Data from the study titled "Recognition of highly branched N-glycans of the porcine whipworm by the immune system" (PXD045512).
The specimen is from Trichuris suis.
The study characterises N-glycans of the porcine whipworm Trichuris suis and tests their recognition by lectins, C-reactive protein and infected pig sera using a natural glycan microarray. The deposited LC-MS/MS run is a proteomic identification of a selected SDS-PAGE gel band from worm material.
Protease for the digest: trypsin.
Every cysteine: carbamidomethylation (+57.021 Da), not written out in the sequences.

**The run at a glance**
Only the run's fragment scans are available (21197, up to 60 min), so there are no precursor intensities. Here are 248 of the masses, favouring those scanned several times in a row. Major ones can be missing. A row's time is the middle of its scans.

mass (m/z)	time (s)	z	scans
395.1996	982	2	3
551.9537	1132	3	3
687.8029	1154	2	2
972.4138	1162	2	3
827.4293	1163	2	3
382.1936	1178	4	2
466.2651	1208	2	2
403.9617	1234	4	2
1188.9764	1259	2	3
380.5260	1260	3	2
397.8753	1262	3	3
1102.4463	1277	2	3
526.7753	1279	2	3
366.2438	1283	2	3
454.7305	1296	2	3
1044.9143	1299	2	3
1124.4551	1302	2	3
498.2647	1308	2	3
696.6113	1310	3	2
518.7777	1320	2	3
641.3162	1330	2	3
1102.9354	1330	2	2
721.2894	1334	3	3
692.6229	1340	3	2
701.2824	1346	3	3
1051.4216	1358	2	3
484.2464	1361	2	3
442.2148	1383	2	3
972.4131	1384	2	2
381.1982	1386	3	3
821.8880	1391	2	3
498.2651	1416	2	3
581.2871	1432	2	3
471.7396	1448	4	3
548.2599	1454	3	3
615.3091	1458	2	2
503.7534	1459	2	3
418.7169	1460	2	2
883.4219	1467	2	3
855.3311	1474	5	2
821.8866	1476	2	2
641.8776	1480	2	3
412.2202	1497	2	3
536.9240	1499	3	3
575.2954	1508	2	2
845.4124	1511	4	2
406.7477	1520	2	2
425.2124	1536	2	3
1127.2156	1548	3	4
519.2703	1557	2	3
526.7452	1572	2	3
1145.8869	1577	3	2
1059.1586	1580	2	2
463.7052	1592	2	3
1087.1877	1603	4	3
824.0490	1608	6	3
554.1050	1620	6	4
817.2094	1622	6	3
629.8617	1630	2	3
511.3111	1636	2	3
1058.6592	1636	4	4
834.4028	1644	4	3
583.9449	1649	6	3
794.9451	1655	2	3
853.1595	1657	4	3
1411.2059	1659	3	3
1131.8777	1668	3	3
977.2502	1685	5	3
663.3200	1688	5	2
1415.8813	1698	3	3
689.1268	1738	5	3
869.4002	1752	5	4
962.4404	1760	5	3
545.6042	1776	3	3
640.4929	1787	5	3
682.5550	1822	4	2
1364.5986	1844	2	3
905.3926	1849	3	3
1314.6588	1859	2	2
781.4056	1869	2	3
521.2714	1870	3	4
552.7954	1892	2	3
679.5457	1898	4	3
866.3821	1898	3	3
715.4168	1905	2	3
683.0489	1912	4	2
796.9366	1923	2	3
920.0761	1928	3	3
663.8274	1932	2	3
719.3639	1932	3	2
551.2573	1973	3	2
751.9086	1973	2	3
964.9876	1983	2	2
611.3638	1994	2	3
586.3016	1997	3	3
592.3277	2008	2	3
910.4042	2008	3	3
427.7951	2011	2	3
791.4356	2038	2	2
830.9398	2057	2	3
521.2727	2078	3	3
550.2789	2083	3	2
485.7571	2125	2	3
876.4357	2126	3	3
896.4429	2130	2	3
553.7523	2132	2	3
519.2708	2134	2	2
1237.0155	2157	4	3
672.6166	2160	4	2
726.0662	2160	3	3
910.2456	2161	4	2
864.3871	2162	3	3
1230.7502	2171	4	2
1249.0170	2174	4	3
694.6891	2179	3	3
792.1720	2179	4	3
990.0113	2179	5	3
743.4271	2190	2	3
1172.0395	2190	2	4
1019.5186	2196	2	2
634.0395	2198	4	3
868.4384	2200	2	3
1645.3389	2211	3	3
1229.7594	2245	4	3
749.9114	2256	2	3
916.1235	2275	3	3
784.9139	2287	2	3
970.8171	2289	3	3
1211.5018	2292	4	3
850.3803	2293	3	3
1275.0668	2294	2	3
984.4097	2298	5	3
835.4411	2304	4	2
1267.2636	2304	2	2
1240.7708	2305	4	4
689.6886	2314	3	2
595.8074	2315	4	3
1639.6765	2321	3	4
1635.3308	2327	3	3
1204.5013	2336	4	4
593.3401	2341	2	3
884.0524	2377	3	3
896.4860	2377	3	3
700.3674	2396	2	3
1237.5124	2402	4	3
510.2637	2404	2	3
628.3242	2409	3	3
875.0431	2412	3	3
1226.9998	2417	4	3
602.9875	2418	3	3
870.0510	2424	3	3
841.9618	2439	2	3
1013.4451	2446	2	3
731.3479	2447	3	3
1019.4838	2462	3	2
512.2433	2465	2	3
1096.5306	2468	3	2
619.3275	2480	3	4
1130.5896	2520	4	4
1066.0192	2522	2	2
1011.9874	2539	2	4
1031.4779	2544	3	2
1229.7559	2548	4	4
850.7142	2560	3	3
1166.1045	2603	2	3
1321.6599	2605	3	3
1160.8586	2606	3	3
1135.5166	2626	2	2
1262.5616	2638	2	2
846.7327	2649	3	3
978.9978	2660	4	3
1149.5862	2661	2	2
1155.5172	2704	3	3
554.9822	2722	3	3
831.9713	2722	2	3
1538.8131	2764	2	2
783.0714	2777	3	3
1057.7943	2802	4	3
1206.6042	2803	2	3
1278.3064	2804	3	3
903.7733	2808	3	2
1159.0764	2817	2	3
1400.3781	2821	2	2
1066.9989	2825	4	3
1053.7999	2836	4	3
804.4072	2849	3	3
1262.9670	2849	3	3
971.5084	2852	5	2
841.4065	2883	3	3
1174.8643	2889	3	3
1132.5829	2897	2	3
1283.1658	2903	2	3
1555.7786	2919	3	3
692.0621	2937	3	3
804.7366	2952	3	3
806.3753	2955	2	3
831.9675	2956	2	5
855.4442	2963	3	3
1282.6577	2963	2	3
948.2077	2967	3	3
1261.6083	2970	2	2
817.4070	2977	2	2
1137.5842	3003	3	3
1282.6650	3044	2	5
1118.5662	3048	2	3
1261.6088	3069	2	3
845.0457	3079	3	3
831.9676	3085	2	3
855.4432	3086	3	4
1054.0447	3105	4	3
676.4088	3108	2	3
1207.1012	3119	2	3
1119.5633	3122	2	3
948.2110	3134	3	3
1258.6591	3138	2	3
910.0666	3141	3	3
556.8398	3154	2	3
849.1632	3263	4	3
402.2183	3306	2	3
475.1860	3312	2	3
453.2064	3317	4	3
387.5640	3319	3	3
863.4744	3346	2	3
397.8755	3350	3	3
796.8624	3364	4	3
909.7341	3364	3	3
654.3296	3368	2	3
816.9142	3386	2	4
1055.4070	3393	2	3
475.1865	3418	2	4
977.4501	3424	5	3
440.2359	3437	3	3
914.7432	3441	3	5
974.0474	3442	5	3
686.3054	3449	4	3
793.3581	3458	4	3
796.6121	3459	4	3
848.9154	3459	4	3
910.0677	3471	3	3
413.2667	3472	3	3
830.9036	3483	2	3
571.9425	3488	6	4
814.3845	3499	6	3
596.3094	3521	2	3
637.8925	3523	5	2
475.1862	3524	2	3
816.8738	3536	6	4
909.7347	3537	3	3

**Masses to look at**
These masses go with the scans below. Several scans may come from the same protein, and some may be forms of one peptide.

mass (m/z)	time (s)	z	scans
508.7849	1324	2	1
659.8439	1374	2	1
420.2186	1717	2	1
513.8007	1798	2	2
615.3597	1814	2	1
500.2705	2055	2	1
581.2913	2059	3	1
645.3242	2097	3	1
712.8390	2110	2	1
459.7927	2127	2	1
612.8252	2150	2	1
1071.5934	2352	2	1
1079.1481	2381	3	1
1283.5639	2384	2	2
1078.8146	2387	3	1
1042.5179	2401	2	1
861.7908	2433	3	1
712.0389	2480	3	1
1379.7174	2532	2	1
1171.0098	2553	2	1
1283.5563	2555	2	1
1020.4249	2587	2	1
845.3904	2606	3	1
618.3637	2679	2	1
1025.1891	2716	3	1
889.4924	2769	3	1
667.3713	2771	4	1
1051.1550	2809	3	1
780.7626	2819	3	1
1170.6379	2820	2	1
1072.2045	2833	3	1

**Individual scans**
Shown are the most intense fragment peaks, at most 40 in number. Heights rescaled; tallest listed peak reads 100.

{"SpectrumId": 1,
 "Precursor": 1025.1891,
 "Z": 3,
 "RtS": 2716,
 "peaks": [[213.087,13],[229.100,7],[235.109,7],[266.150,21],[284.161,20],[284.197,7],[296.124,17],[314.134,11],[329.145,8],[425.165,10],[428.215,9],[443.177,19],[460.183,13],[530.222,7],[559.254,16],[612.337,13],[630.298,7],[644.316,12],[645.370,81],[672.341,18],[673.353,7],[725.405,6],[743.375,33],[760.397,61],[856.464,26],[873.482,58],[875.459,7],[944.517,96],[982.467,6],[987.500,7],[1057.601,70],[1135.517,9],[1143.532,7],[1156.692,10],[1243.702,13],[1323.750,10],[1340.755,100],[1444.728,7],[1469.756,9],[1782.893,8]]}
Peak annotations:
ion	m/z
y13	1340.755
y9	944.517
y6	645.370
y10	1057.601
y7	760.397
y8	873.482
b8	743.375
b9	856.464
int PSV-H2O	266.150
int PSV	284.161
int PDTE	443.177
b7	672.341
int PDT-H2O	296.124
b6	559.254
b5	460.183
y12	1243.702
int PD	213.087
int PDT	314.134
int GAEA	329.145
b10	987.500
int AVL	284.197
Best match: MGAEAVLALMDTSPDTEPSVIALDGNSIVR at M+1
P(correct): 0.90

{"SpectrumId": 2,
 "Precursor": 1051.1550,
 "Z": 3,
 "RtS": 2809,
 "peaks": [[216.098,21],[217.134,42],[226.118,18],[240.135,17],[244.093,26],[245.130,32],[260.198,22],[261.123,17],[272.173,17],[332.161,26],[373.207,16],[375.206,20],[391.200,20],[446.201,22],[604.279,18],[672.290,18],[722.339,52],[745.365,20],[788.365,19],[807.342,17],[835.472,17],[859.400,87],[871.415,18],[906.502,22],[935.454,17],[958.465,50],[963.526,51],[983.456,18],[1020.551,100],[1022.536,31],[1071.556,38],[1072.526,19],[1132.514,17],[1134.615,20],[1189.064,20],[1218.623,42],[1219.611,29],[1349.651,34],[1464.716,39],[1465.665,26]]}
Peak annotations:
ion	m/z
y7	859.400
y6	722.339
y8	958.465
y10	1218.623
y9	1071.556
y11	1349.651
int DGA	244.093
int PFS	332.161
y2	260.198
int PFSN	446.201
int PFSNWL	745.365
y21 2+	1189.064
y13-NH3 2+	788.365
y20 2+	1132.514
b3	240.135
Best match: AAPFSNWLDGAAEDLQDMFIVHSMDEIK at M+1
P(correct): 0.65
Also possible: AAPFSN[Deamidated]WLDGAAEDLQDMFIVHSMDEIK, 0.20
Either deamidation, or the instrument picked a heavier isotope.

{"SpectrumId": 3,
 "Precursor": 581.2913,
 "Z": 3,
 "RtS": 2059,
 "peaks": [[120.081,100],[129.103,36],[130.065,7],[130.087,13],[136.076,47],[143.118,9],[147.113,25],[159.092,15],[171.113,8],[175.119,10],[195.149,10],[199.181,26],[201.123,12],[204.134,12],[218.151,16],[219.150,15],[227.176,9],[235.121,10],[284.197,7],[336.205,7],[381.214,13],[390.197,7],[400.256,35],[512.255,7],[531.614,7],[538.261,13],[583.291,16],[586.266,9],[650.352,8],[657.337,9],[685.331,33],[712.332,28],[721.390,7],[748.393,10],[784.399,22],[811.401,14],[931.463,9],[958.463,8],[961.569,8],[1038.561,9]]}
Peak annotations:
ion	m/z
immonium F	120.081
immonium Y	136.076
y1-H2O	129.103
b6	685.331
y6	712.332
y1	147.113
b7	784.399
y2	218.151
y5	583.291
y7	811.401
y3	381.214
y1-NH3	130.087
b5	538.261
y2-NH3	201.123
a6	657.337
b8	931.463
y8	958.463
b3	336.205
y4	512.255
Best match: VVHSDFVFVEAMYAK
P(correct): 0.99

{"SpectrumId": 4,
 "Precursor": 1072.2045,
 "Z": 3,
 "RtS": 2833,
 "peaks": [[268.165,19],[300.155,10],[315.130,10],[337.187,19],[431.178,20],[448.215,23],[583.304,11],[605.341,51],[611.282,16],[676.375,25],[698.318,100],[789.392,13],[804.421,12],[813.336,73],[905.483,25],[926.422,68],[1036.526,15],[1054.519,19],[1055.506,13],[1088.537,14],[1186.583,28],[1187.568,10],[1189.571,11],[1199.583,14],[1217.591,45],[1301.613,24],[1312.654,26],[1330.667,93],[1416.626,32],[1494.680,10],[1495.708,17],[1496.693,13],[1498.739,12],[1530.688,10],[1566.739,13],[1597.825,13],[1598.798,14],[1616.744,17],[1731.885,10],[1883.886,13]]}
Peak annotations:
ion	m/z
y6	698.318
b11	1330.667
y7	813.336
y8	926.422
b10	1217.591
y12	1416.626
y10	1186.583
b11-H2O	1312.654
y11	1301.613
y4	448.215
int SLDD	431.178
b9	1054.519
int PAV	268.165
y14	1616.744
y5	611.282
b10-H2O	1199.583
y17	1883.886
b14	1597.825
Best match: AIQ[Deamidated]DLLDFHYIPAVSLDDIFIDSYGTDR at M+1
P(correct): 0.90

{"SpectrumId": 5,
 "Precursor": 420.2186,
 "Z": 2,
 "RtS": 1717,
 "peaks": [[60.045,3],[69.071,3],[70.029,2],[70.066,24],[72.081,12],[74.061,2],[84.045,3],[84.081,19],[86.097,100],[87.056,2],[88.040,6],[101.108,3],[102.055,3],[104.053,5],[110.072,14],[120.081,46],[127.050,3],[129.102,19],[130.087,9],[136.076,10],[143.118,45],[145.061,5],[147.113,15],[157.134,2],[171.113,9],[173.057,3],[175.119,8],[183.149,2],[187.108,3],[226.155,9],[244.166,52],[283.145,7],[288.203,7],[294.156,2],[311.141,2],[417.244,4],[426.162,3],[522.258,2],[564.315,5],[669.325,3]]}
Peak annotations:
ion	m/z
immonium L/I	86.097
y2	244.166
immonium F	120.081
a2	143.118
immonium P	70.066
immonium K-NH3	84.081
y1-H2O	129.102
y1	147.113
immonium Y	136.076
y1-NH3	130.087
y2-H2O	226.155
b2	171.113
int FY-CO	283.145
immonium D	88.040
y5	669.325
immonium K	101.108
y4	522.258
int FY	311.141
Best match: GLFYDPK
P(correct): 0.90

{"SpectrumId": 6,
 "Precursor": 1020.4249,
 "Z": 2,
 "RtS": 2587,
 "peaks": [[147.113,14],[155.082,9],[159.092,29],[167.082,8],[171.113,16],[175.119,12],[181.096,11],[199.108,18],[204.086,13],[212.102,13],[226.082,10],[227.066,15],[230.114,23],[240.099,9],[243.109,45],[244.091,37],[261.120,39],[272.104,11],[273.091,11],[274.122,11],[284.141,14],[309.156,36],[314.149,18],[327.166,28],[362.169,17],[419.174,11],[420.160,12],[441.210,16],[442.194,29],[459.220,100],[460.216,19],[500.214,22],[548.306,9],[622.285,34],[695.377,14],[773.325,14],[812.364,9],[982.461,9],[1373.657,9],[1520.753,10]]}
Peak annotations: no ion series assigned
Best match: unidentified

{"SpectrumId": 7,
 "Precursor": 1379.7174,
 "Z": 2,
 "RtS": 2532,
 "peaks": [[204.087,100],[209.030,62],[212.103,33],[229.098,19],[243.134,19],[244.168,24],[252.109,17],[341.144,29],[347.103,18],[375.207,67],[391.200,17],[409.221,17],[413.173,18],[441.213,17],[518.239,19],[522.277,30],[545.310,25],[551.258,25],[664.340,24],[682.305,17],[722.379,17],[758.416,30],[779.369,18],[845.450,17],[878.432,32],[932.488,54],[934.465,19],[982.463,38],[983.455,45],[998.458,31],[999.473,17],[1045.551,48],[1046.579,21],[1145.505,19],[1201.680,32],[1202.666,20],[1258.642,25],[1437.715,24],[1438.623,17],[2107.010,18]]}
Peak annotations: no ion series assigned
Best match: no peptide assigned

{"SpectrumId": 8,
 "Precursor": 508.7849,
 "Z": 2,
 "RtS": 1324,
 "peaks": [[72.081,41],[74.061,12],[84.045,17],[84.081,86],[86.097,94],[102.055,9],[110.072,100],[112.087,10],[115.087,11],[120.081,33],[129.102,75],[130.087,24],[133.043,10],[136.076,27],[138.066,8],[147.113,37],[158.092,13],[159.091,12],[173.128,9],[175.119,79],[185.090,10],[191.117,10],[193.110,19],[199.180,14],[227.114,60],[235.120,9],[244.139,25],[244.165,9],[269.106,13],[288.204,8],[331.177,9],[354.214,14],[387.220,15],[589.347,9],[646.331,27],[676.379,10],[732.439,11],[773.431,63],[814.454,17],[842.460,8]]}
Peak annotations:
ion	m/z
y1	175.119
y7	773.431
b2-NH3	227.114
immonium V	72.081
immonium F	120.081
b6	646.331
b2	244.139
a8	814.454
y7 2+	387.220
y3-NH3	354.214
y1-NH3	158.092
immonium R-NH3	112.087
y6	676.379
y5	589.347
b8	842.460
Best match: SRPSFAPVR
P(correct): 0.99

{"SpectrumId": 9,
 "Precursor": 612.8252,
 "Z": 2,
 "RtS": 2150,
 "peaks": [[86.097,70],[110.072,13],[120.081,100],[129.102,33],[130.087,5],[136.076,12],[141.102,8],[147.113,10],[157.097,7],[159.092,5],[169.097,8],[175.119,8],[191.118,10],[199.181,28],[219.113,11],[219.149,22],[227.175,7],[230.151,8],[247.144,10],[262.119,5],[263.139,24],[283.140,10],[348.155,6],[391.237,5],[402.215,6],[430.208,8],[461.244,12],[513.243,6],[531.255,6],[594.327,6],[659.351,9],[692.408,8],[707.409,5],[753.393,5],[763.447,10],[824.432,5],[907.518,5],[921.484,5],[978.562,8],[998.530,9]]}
Peak annotations:
ion	m/z
immonium F	120.081
a2	129.102
y2	263.139
y8 2+	461.244
int PAN	283.140
int PANFTK	659.351
int FPAN	430.208
b2	157.097
int PANFT	531.255
y7	824.432
y8	921.484
y3	391.237
y6	753.393
Best match: GVFPANFTKPF
P(correct): 0.99

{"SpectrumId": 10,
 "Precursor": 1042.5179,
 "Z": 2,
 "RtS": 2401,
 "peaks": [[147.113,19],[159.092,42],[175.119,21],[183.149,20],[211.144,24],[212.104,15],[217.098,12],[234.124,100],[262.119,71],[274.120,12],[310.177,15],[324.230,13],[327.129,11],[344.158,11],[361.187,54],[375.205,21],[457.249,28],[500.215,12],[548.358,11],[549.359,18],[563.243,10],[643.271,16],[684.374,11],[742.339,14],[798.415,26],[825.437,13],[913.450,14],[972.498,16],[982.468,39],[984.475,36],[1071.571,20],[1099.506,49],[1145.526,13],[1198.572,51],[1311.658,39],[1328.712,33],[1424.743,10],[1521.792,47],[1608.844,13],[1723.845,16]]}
Peak annotations:
ion	m/z
a2	234.124
b2	262.119
b3	361.187
y10	1198.572
y9	1099.506
y13	1521.792
y11	1311.658
y8	984.475
y3	457.249
y6	798.415
int PI	211.144
int NIF	375.205
int PI-CO	183.149
y1	147.113
y15	1723.845
b6-NH3	643.271
y2	310.177
y7	913.450
y14	1608.844
int PII	324.230
y5	684.374
b3-NH3	344.158
b5	563.243
y12	1424.743
Best match: NFVDSPIIVDADNNIFYK
P(correct): 0.99

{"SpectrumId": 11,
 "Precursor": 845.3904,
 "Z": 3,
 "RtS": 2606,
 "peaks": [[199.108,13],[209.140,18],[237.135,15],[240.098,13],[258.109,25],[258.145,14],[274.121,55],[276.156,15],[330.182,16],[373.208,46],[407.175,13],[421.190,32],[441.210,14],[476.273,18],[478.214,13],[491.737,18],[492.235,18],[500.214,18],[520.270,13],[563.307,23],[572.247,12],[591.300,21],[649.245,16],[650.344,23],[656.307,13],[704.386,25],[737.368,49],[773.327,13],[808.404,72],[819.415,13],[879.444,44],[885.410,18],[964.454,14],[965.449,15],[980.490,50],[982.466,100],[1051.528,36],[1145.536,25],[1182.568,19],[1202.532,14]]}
Peak annotations:
ion	m/z
y8	808.404
b2	274.121
y10	980.490
y7	737.368
y9	879.444
y11	1051.528
b3	421.190
int EQ	258.109
b6	704.386
y5	563.307
y6	650.344
b5	591.300
y12	1182.568
y4	476.273
y2	276.156
y22-NH3 2+	1202.532
y2-H2O	258.145
b7	819.415
y13 2+	656.307
int CFV	407.175
int EQ-H2O	240.098
int CFVA	478.214
Best match: LCFVALDFEQEMATAASSSSLEK
P(correct): 0.90

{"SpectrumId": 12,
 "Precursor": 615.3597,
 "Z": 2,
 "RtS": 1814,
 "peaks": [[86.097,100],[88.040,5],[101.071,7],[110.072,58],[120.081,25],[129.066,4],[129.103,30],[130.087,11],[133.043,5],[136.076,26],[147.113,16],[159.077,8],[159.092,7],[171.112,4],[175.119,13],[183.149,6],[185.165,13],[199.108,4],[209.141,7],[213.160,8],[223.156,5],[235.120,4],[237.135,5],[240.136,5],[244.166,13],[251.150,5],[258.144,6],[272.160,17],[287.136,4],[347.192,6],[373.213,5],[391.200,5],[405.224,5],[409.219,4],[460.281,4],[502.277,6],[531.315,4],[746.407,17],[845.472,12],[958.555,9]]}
Peak annotations:
ion	m/z
immonium L/I	86.097
y1-H2O	129.103
y7	746.407
b3	272.160
y1	147.113
int LV-CO	185.165
a3	244.166
y8	845.472
y1-NH3	130.087
y9	958.555
int LV	213.160
b2	159.077
immonium Q	101.071
y3	347.192
y2-H2O	258.144
int SQA	287.136
y4	460.281
y5	531.315
int GI	171.112
Best match: TGILVSQALAEK
P(correct): 0.99

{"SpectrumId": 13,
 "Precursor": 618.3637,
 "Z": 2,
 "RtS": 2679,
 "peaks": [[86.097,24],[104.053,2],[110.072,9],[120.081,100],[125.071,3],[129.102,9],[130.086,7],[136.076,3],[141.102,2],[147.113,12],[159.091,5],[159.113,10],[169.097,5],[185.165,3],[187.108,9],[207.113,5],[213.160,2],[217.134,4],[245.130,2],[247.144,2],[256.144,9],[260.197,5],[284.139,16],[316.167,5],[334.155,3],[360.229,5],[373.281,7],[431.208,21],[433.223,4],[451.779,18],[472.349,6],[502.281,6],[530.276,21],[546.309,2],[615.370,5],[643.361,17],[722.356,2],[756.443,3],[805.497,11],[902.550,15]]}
Peak annotations:
ion	m/z
immonium F	120.081
immonium L/I	86.097
int FPW	431.208
int PWFV	530.276
y7 2+	451.779
int PWFVL	643.361
int PW	284.139
y7	902.550
y1	147.113
y6	805.497
a2	159.113
b2	187.108
y1-H2O	129.102
int PW-CO	256.144
y1-NH3	130.086
y3	373.281
y4	472.349
y2	260.197
int FVL	360.229
b2-H2O	169.097
b3-H2O	316.167
immonium W	159.091
int WFV	433.223
int FP-CO	217.134
int WF	334.155
int PWFVLI	756.443
int VL-CO	185.165
int FV	247.144
int FP	245.130
int VL	213.160
int WFVL	546.309
Best match: VSFPWFVLIK
P(correct): 0.99

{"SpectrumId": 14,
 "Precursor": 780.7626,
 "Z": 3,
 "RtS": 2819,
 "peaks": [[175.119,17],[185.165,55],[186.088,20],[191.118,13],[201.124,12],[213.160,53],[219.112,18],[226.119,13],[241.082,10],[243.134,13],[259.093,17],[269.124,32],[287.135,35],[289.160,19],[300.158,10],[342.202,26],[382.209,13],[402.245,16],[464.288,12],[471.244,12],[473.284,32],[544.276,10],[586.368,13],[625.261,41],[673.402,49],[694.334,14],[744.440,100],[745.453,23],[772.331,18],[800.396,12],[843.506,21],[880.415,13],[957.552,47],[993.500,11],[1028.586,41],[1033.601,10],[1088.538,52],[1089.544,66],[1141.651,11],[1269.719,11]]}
Peak annotations:
ion	m/z
y8	744.440
y7	673.402
y10	957.552
y11	1028.586
b3	287.135
y5	473.284
b3-H2O	269.124
y9	843.506
b2	186.088
y3	289.160
y1	175.119
y4	402.245
y6	586.368
int LE	243.134
b4-H2O	382.209
int SI	201.124
y12	1141.651
y13	1269.719
Best match: ANTIGPFLEQQLANVASIALGGR
P(correct): 0.99

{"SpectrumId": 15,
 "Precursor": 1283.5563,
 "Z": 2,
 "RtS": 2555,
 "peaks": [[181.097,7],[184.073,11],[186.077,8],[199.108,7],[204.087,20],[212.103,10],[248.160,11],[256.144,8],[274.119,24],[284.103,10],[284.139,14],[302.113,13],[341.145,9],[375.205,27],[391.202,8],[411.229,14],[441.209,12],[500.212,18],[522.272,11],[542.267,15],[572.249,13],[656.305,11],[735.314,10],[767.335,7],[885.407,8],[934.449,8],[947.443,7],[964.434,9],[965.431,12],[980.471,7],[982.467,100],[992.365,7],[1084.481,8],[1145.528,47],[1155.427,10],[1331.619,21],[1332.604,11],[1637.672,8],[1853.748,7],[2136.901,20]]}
Peak annotations:
ion	m/z
y9	982.467
y10	1145.528
y12	1331.619
Best match: LPDGN[Deamidated]YPSAACSADYYVCSGGLAR at M+1
P(correct): 0.50
Also possible: another sequence or form, 0.50

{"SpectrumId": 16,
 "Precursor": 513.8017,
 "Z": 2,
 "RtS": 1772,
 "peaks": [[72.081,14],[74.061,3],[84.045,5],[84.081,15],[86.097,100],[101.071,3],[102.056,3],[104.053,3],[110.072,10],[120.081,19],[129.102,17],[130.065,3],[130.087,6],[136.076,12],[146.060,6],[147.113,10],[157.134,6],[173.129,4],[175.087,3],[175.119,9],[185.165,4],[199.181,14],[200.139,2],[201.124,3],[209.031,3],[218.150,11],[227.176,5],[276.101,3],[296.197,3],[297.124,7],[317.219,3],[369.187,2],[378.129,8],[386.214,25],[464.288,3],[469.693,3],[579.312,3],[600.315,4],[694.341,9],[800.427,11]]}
Peak annotations:
ion	m/z
immonium L/I	86.097
y3	386.214
a2	199.181
immonium V	72.081
y7	800.427
y1	175.119
b2	227.176
y5	600.315
int LS-CO	173.129
b3-H2O	296.197
int LS	201.124
y3-NH3	369.187
Best match: ILSIVDPNR
P(correct): 0.95

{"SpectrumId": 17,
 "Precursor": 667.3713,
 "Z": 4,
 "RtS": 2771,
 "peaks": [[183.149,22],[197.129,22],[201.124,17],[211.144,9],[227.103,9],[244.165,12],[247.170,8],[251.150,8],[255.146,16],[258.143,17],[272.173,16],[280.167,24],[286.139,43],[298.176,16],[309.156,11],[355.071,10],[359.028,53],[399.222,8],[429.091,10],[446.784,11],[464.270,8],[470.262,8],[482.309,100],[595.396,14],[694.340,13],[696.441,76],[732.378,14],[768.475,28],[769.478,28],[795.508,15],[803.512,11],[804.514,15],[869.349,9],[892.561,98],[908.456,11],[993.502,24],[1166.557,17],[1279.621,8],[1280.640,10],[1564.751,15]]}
Peak annotations:
ion	m/z
y4	482.309
y8	892.561
b7	696.441
b3	286.139
int PVT-H2O	280.167
int PL-CO	183.149
int PV	197.129
int VT	201.124
a3	258.143
y2	272.173
y2-NH3	255.146
int PVT	298.176
b8	795.508
b14	1564.751
y5	595.396
y8 2+	446.784
int EP	227.103
int PL	211.144
b5	470.262
b4	399.222
Best match: DGLIALIVHNEMEEPLPVTIPLPR
P(correct): 0.90

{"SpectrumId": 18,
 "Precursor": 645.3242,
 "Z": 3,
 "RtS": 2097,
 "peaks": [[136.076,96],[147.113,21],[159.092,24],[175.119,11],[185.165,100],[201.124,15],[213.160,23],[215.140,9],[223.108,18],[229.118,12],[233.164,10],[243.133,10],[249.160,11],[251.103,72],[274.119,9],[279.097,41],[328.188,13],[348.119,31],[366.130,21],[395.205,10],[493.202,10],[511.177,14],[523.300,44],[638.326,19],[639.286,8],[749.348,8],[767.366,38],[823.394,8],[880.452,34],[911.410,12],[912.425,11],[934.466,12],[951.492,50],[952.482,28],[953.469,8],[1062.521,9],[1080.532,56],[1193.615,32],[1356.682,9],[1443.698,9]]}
Peak annotations:
ion	m/z
a2	185.165
immonium Y	136.076
int YS	251.103
y9	1080.532
y8	951.492
y4	523.300
int DY	279.097
y6	767.366
y7	880.452
y10	1193.615
int DYS-H2O	348.119
b2	213.160
int DYS	366.130
y1	147.113
y5	638.326
int YS-CO	223.108
int ID-CO	201.124
b3	328.188
y8-NH3	934.466
int ID	229.118
int LE	243.133
y11	1356.682
int LE-CO	215.140
y9-H2O	1062.521
Best match: VIDYSYLEAIEDGYRK
P(correct): 0.99

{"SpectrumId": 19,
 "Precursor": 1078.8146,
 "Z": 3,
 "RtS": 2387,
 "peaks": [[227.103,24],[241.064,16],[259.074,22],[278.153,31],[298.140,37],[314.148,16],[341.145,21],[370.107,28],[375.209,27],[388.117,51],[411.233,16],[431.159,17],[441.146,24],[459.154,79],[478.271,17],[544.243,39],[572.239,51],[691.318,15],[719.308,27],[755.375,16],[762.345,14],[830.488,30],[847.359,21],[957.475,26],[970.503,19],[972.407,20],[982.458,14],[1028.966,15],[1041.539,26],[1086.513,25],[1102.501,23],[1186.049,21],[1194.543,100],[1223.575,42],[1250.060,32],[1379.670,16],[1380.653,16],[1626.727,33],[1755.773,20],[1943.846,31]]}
Peak annotations:
ion	m/z
y21 2+	1194.543
y10	1223.575
int PEA	298.140
y14	1626.727
y22-H2O 2+	1250.060
y2	278.153
y17	1943.846
y8	957.475
y9	1086.513
int PE	227.103
y19 2+	1102.501
b7	847.359
y17 2+	972.407
y15	1755.773
y4	478.271
y12	1379.670
y6	755.375
y18 2+	1028.966
Best match: CPEALFQ[Deamidated]PSFLGMESCGVHETTYNSIMK
P(correct): 0.65
Also possible: CPEALFQPSFLGMESCGVHETTYNSIMK at M+1, 0.25
Either deamidation, or the instrument picked a heavier isotope.

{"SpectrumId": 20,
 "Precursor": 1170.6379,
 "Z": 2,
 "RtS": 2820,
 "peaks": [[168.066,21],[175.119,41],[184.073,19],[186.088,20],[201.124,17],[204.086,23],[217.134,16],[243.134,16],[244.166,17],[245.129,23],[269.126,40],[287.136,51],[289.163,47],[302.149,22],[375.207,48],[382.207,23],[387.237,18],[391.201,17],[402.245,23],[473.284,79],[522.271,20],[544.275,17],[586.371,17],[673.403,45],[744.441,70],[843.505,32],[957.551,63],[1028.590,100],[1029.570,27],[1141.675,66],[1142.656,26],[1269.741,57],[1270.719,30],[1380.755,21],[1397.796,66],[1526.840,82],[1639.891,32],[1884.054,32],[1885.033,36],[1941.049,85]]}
The same neutral mass as scan 14, in a different charge state and at about the same time. The peaks in common include that scan's y6, y7, y8, y9, y10, y11, y12 and y13.
Peak annotations:
ion	m/z
y11	1028.590
y19	1941.049
y15	1526.840
y5	473.284
y8	744.441
y12	1141.675
y14	1397.796
y10	957.551
y13	1269.741
b3	287.136
y3	289.163
y7	673.403
y1	175.119
b3-H2O	269.126
y9	843.505
y18	1884.054
int PF	245.129
y4	402.245
b4-H2O	382.207
int GPF	302.149
y14-NH3	1380.755
b2	186.088
y6	586.371
int SI	201.124
int PF-CO	217.134
int LE	243.134
Best match: ANTIGPFLEQQLANVASIALGGR
P(correct): 0.99

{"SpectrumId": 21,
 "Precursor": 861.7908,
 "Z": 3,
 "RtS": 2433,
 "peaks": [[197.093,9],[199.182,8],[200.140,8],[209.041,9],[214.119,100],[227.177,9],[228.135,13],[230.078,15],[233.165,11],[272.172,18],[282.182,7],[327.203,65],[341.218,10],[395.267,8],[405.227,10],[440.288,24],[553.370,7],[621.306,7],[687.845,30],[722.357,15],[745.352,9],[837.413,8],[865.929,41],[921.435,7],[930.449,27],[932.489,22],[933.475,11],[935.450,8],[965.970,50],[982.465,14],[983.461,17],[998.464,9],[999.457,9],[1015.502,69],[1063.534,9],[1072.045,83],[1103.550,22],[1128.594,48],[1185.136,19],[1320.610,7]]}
Peak annotations:
ion	m/z
b2	214.119
y20 2+	1072.045
y19 2+	1015.502
b3	327.203
y18 2+	965.970
y21 2+	1128.594
y16 2+	865.929
y12 2+	687.845
y17 2+	930.449
b4	440.288
y8	932.489
y10	1103.550
y22 2+	1185.136
y6	722.357
int NI	228.135
y3	405.227
int NII	341.218
b2-NH3	197.093
int II	227.177
y20-NH3 2+	1063.534
y13 2+	745.352
int II-CO	199.182
y15 2+	837.413
int NI-CO	200.140
b5	553.370
y17-H2O 2+	921.435
y5	621.306
Best match: VNIIIVAEGALDRDGNPITSEMVR at M+1
P(correct): 0.99

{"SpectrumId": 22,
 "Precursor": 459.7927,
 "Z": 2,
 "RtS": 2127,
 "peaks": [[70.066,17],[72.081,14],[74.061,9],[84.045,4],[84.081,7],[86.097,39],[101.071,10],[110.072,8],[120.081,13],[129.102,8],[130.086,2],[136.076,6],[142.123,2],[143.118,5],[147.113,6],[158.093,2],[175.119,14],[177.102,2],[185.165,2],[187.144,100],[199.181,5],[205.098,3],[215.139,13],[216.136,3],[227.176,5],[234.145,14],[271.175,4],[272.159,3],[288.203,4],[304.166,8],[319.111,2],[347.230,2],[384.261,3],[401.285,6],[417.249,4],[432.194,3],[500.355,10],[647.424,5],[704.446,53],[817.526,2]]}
Peak annotations:
ion	m/z
a2	187.144
y6	704.446
immonium L/I	86.097
y1	175.119
immonium V	72.081
immonium F	120.081
b2	215.139
y4	500.355
a1	74.061
int GFV	304.166
y3	401.285
y5	647.424
int LL-CO	199.181
int LL	227.176
int LGFV	417.249
y2-NH3	271.175
y2	288.203
b3	272.159
int GF	205.098
y3-NH3	384.261
int GF-CO	177.102
y7	817.526
y1-NH3	158.093
Best match: TLGFVLLR
P(correct): 0.99

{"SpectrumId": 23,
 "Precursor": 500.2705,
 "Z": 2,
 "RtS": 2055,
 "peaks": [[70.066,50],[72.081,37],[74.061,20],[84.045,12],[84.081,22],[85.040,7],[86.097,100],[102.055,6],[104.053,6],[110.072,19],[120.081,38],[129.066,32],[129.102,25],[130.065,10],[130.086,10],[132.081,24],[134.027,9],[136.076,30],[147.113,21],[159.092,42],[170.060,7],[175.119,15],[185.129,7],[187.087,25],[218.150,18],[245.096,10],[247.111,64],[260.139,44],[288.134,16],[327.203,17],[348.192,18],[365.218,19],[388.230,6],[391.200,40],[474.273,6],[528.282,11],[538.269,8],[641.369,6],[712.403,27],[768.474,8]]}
Peak annotations:
ion	m/z
immonium L/I	86.097
a2	260.139
immonium W	159.092
immonium F	120.081
immonium Y	136.076
y6	712.403
y1-H2O	129.102
immonium K-NH3	84.081
y1	147.113
a1	74.061
y3	365.218
y2	218.150
y3-NH3	348.192
b2	288.134
y4	528.282
y1-NH3	130.086
int AL	185.129
y5	641.369
Best match: TWALYFAK
P(correct): 0.99

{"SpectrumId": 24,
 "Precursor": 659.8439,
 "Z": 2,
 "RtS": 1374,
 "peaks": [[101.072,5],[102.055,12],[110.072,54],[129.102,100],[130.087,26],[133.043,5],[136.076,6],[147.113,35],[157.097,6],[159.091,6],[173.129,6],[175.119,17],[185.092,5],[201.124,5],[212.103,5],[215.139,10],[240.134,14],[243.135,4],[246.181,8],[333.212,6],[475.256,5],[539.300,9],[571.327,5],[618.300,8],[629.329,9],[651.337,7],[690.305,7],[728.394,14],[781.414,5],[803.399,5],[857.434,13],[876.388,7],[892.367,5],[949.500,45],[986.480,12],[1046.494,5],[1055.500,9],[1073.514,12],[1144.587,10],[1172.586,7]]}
Peak annotations:
ion	m/z
y1-H2O	129.102
y1	147.113
y1-NH3	130.087
b6	728.394
b7	857.434
immonium E	102.055
b9	1073.514
b8	986.480
y10-H2O	1144.587
b9-H2O	1055.500
b5	629.329
y2	246.181
b10	1172.586
precursor-NH3 2+	651.337
y3	333.212
Best match: RTEELVEESVK
P(correct): 0.99

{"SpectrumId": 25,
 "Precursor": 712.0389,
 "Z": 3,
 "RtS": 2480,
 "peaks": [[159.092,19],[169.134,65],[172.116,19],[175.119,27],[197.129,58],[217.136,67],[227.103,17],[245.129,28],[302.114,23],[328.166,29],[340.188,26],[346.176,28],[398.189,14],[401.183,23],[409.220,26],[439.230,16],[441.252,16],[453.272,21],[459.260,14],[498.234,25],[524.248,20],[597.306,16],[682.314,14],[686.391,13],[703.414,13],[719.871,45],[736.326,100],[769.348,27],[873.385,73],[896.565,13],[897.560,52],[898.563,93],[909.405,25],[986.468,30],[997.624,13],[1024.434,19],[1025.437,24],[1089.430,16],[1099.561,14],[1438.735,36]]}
Peak annotations:
ion	m/z
y6	736.326
y7	873.385
a2	169.134
b2	197.129
y12 2+	719.871
y12	1438.735
y8	986.468
y1	175.119
int PEL	340.188
y3	409.220
int PVWD	498.234
int WD	302.114
int VWD	401.183
int PELL	453.272
y4	524.248
immonium W	159.092
int PE	227.103
b5	597.306
y9	1099.561
int PELLIH	703.414
Best match: VPVWDVPELLIHPDDYAR
P(correct): 0.99

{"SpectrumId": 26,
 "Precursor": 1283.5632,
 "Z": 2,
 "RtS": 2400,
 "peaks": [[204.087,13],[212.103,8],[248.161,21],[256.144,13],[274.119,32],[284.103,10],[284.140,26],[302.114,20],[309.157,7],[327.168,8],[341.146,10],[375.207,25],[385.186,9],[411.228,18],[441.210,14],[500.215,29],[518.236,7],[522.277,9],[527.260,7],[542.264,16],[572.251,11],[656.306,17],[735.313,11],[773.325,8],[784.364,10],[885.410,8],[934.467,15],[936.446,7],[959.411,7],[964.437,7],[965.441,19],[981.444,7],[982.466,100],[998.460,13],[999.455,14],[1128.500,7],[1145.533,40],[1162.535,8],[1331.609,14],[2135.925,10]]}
Peak annotations:
ion	m/z
y9	982.466
y10	1145.533
y9-NH3	965.441
y12	1331.609
int PSAA	327.168
b11-H2O	1128.500
Best match: LPDGNYPSAACSADYYVCSGGLAR at M+2
P(correct): 0.45
Also possible: LPDGN[Deamidated]YPSAACSADYYVCSGGLAR at M+1, 0.15; another sequence or form, 0.40
Either deamidation, or the instrument picked a heavier isotope.

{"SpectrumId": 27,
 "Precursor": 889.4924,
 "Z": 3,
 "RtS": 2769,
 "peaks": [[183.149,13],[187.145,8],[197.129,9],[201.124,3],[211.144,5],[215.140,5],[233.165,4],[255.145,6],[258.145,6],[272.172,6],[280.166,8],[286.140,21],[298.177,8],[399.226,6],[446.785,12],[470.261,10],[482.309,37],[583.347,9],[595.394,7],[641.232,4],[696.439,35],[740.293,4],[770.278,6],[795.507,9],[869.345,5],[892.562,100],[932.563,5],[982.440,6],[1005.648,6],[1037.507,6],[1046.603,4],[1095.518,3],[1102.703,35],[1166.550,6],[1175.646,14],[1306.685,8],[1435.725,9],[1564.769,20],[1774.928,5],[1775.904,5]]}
The same neutral mass as scan 17, in a different charge state and at about the same time. Shared peaks include scan 17's b7, b8, b14, y2, y4, y5, y8 and y8 2+.
Peak annotations:
ion	m/z
y8	892.562
y4	482.309
b7	696.439
y10	1102.703
b3	286.140
b14	1564.769
b11	1175.646
int PL-CO	183.149
y8 2+	446.785
b5	470.261
b13	1435.725
int PV	197.129
b8	795.507
b6	583.347
int TI-CO	187.145
b12	1306.685
int PVT-H2O	280.166
int PVT	298.177
y5	595.394
y2-NH3	255.145
a3	258.145
y9	1005.648
b4	399.226
y2	272.172
int PL	211.144
b9	932.563
int TI	215.140
b16	1774.928
b10	1046.603
int VT	201.124
Best match: DGLIALIVHNEMEEPLPVTIPLPR
P(correct): 0.99

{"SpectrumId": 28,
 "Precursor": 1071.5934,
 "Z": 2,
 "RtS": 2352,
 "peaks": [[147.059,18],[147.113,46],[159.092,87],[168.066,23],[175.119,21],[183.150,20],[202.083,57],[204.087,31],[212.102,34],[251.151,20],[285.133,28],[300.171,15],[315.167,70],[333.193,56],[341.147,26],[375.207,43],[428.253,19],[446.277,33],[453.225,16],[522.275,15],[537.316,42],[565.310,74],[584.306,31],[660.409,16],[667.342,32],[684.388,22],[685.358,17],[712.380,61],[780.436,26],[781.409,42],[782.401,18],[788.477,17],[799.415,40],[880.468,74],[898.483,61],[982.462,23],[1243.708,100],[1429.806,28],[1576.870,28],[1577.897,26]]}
Peak annotations:
ion	m/z
y11	1243.708
immonium W	159.092
b5	565.310
b8-H2O	880.468
b3	315.167
b8	898.483
b6	712.380
b2	202.083
y2	333.193
y1	147.113
a5	537.316
b7	799.415
y3	446.277
int PASSIQ	584.306
y14	1576.870
y13	1429.806
int HF	285.133
y14-NH3 2+	780.436
a6	684.388
int LH	251.151
b4	428.253
y5	660.409
int LW	300.171
Best match: SNILHFSVPASSIQTILWK at M+1
P(correct): 0.99

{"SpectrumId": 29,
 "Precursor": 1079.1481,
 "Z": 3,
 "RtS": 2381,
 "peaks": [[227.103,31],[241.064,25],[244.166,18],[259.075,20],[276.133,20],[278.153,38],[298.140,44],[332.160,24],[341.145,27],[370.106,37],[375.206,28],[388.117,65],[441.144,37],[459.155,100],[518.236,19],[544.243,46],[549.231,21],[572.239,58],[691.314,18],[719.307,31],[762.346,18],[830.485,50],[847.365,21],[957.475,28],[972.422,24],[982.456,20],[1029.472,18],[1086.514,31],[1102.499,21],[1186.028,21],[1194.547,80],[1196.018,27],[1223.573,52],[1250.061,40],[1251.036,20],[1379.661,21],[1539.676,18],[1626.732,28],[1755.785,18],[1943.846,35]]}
Peak annotations:
ion	m/z
y21 2+	1194.547
y10	1223.573
int PEA	298.140
y22-H2O 2+	1250.061
y2	278.153
y17	1943.846
y9	1086.514
y8	957.475
y14	1626.732
int PSF	332.160
y17 2+	972.422
y12	1379.661
b7	847.365
y21-NH3 2+	1186.028
y19 2+	1102.499
y15	1755.785
y13	1539.676
Best match: CPEALFQ[Deamidated]PSFLGMESCGVHETTYNSIMK at M+1
P(correct): 0.80
Also possible: CPEALFQPSFLGMESCGVHETTYNSIMK at M+2, 0.05
Either deamidation, or the instrument picked a heavier isotope.

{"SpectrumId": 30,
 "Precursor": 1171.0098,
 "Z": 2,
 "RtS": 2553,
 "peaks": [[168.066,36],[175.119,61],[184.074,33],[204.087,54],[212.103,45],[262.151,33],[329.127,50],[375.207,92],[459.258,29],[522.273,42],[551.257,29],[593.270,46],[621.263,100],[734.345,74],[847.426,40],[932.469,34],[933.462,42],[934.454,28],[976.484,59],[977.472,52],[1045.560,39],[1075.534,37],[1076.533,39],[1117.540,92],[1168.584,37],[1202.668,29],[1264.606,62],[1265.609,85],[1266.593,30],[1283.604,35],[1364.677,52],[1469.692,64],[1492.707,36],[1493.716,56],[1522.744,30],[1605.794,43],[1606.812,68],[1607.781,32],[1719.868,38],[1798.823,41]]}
Peak annotations: no ion series assigned
Best match: unknown

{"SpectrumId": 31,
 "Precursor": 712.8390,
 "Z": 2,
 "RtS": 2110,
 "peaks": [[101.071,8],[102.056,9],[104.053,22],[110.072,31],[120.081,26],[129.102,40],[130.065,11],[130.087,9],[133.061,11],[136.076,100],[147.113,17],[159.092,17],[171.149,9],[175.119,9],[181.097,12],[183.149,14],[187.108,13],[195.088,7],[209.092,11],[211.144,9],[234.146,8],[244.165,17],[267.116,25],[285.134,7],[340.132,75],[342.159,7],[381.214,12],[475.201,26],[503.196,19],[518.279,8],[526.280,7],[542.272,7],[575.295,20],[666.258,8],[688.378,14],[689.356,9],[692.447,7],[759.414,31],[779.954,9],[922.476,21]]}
Peak annotations:
ion	m/z
immonium Y	136.076
b3	340.132
y1-H2O	129.102
immonium H	110.072
y7	759.414
a4	475.201
immonium F	120.081
immonium M	104.053
y8	922.476
y5	575.295
b4	503.196
y1	147.113
y6	688.378
y3	381.214
a2	181.097
b2	209.092
y1-NH3	130.087
y2	234.146
immonium Q	101.071
b5	666.258
int GHF	342.159
int GH	195.088
int HF	285.134
Best match: [Gln->pyro-Glu]-QPMYYALGHFSK
P(correct): 0.99

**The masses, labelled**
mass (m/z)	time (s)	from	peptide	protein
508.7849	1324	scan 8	SRPSFAPVR	Chitin-binding type-2 domain-containing protein (A0A085M2M3)
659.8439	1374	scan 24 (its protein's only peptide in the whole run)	RTEELVEESVK	Protein farnesyltransferase subunit beta (A0A085LRL0) (rests on one peptide)
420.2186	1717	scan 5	GLFYDPK	Chitin-binding type-2 domain-containing protein (A0A085M2M3)
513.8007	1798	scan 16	ILSIVDPNR	Calponin-homology (CH) domain-containing protein (A0A085MP25)
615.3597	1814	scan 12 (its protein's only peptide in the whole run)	TGILVSQALAEK	Gamma-glutamyltransferase (A0A085M462) (rests on one peptide)
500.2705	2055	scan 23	TWALYFAK	Glucosylceramidase (A0A085M5F6)
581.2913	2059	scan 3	VVHSDFVFVEAMYAK	NADH dehydrogenase [ubiquinone] 1 alpha subcomplex subunit 10, mitochondrial (A0A085NAR4)
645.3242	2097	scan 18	VIDYSYLEAIEDGYRK	NADH dehydrogenase [ubiquinone] 1 alpha subcomplex subunit 10, mitochondrial (A0A085NAR4)
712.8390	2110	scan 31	[Gln->pyro-Glu]-QPMYYALGHFSK	Glucosylceramidase (A0A085M5F6)
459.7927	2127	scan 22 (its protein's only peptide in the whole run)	TLGFVLLR	Sm protein B (A0A085LWU0) (rests on one peptide)
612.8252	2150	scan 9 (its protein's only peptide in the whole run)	GVFPANFTKPF	SH3 domain-containing GRB2-like protein (A0A085N8Q6) (rests on one peptide)
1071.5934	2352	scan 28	SNILHFSVPASSIQTILWK at M+1	Glucosylceramidase (A0A085M5F6)
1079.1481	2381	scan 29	CPEALFQ[Deamidated]PSFLGMESCGVHETTYNSIMK at M+1 (uncertain)	Actin (A0A085MHX7)
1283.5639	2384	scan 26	LPDGNYPSAACSADYYVCSGGLAR at M+2 (only a guess)	Chitin-binding type-2 domain-containing protein (A0A085M2M3), if the peptide is right
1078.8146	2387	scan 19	CPEALFQ[Deamidated]PSFLGMESCGVHETTYNSIMK (uncertain)	Actin (A0A085MHX7)
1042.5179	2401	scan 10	NFVDSPIIVDADNNIFYK	Glucosylceramidase (A0A085M5F6)
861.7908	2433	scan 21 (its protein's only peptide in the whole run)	VNIIIVAEGALDRDGNPITSEMVR at M+1	6-phosphofructokinase (A0A085MLS9) (rests on one peptide)
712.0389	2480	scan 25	VPVWDVPELLIHPDDYAR	NADH dehydrogenase [ubiquinone] 1 alpha subcomplex subunit 10, mitochondrial (A0A085NAR4)
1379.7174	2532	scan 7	unknown	-
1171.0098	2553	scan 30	unknown	-
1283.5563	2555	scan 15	LPDGN[Deamidated]YPSAACSADYYVCSGGLAR at M+1 (only a guess)	Chitin-binding type-2 domain-containing protein (A0A085M2M3), if the peptide is right
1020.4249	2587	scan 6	unknown	-
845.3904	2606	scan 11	LCFVALDFEQEMATAASSSSLEK	a variant or close relative of Actin (A0A085MHX7)
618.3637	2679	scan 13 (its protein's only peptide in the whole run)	VSFPWFVLIK	Uncharacterized protein (A0A085MTY1) (rests on one peptide)
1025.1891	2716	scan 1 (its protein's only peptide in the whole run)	MGAEAVLALMDTSPDTEPSVIALDGNSIVR at M+1	6-phosphofructokinase (A0A085MLS9) (rests on one peptide)
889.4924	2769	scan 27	DGLIALIVHNEMEEPLPVTIPLPR	Glucosylceramidase (A0A085M5F6)
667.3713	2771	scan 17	DGLIALIVHNEMEEPLPVTIPLPR	Glucosylceramidase (A0A085M5F6)
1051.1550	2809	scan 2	AAPFSNWLDGAAEDLQDMFIVHSMDEIK at M+1 (uncertain)	Calponin-homology (CH) domain-containing protein (A0A085MP25)
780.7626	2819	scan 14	ANTIGPFLEQQLANVASIALGGR	Calponin-homology (CH) domain-containing protein (A0A085MP25)
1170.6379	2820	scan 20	ANTIGPFLEQQLANVASIALGGR	Calponin-homology (CH) domain-containing protein (A0A085MP25)
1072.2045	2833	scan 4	AIQ[Deamidated]DLLDFHYIPAVSLDDIFIDSYGTDR at M+1	NADH dehydrogenase [ubiquinone] 1 alpha subcomplex subunit 10, mitochondrial (A0A085NAR4)

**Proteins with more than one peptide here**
- Scans 1 and 21: 2 peptides of 6-phosphofructokinase (M513_00938, A0A085MLS9). These scans cover residues 376-399 and 435-464 of its 1255 residues.
- Scans 2, 14, 16 and 20: 3 peptides of Calponin-homology (CH) domain-containing protein (M513_00134, A0A085MP25). These scans cover residues 600-627, 722-744 and 877-885 of its 971 residues.
- Scans 3, 4, 18 and 25: 4 peptides of NADH dehydrogenase [ubiquinone] 1 alpha subcomplex subunit 10, mitochondrial (M513_01559, A0A085NAR4). These scans cover residues 2-29, 91-105, 161-176 and 253-270 of its 358 residues.
- Scans 5 and 8: 2 peptides of Chitin-binding type-2 domain-containing protein (M513_07682, A0A085M2M3). These scans cover residues 493-499 and 758-766 of its 840 residues. Scans 15 and 26 may belong here too.
- Scans 10, 17, 23, 27, 28 and 31: 5 peptides of Glucosylceramidase (M513_06649, A0A085M5F6). These scans cover residues 232-239, 423-452 and 482-524 of its 530 residues.
- Scans 11, 19 and 29: 2 peptides of Actin (M513_02500, A0A085MHX7) or of its close relatives.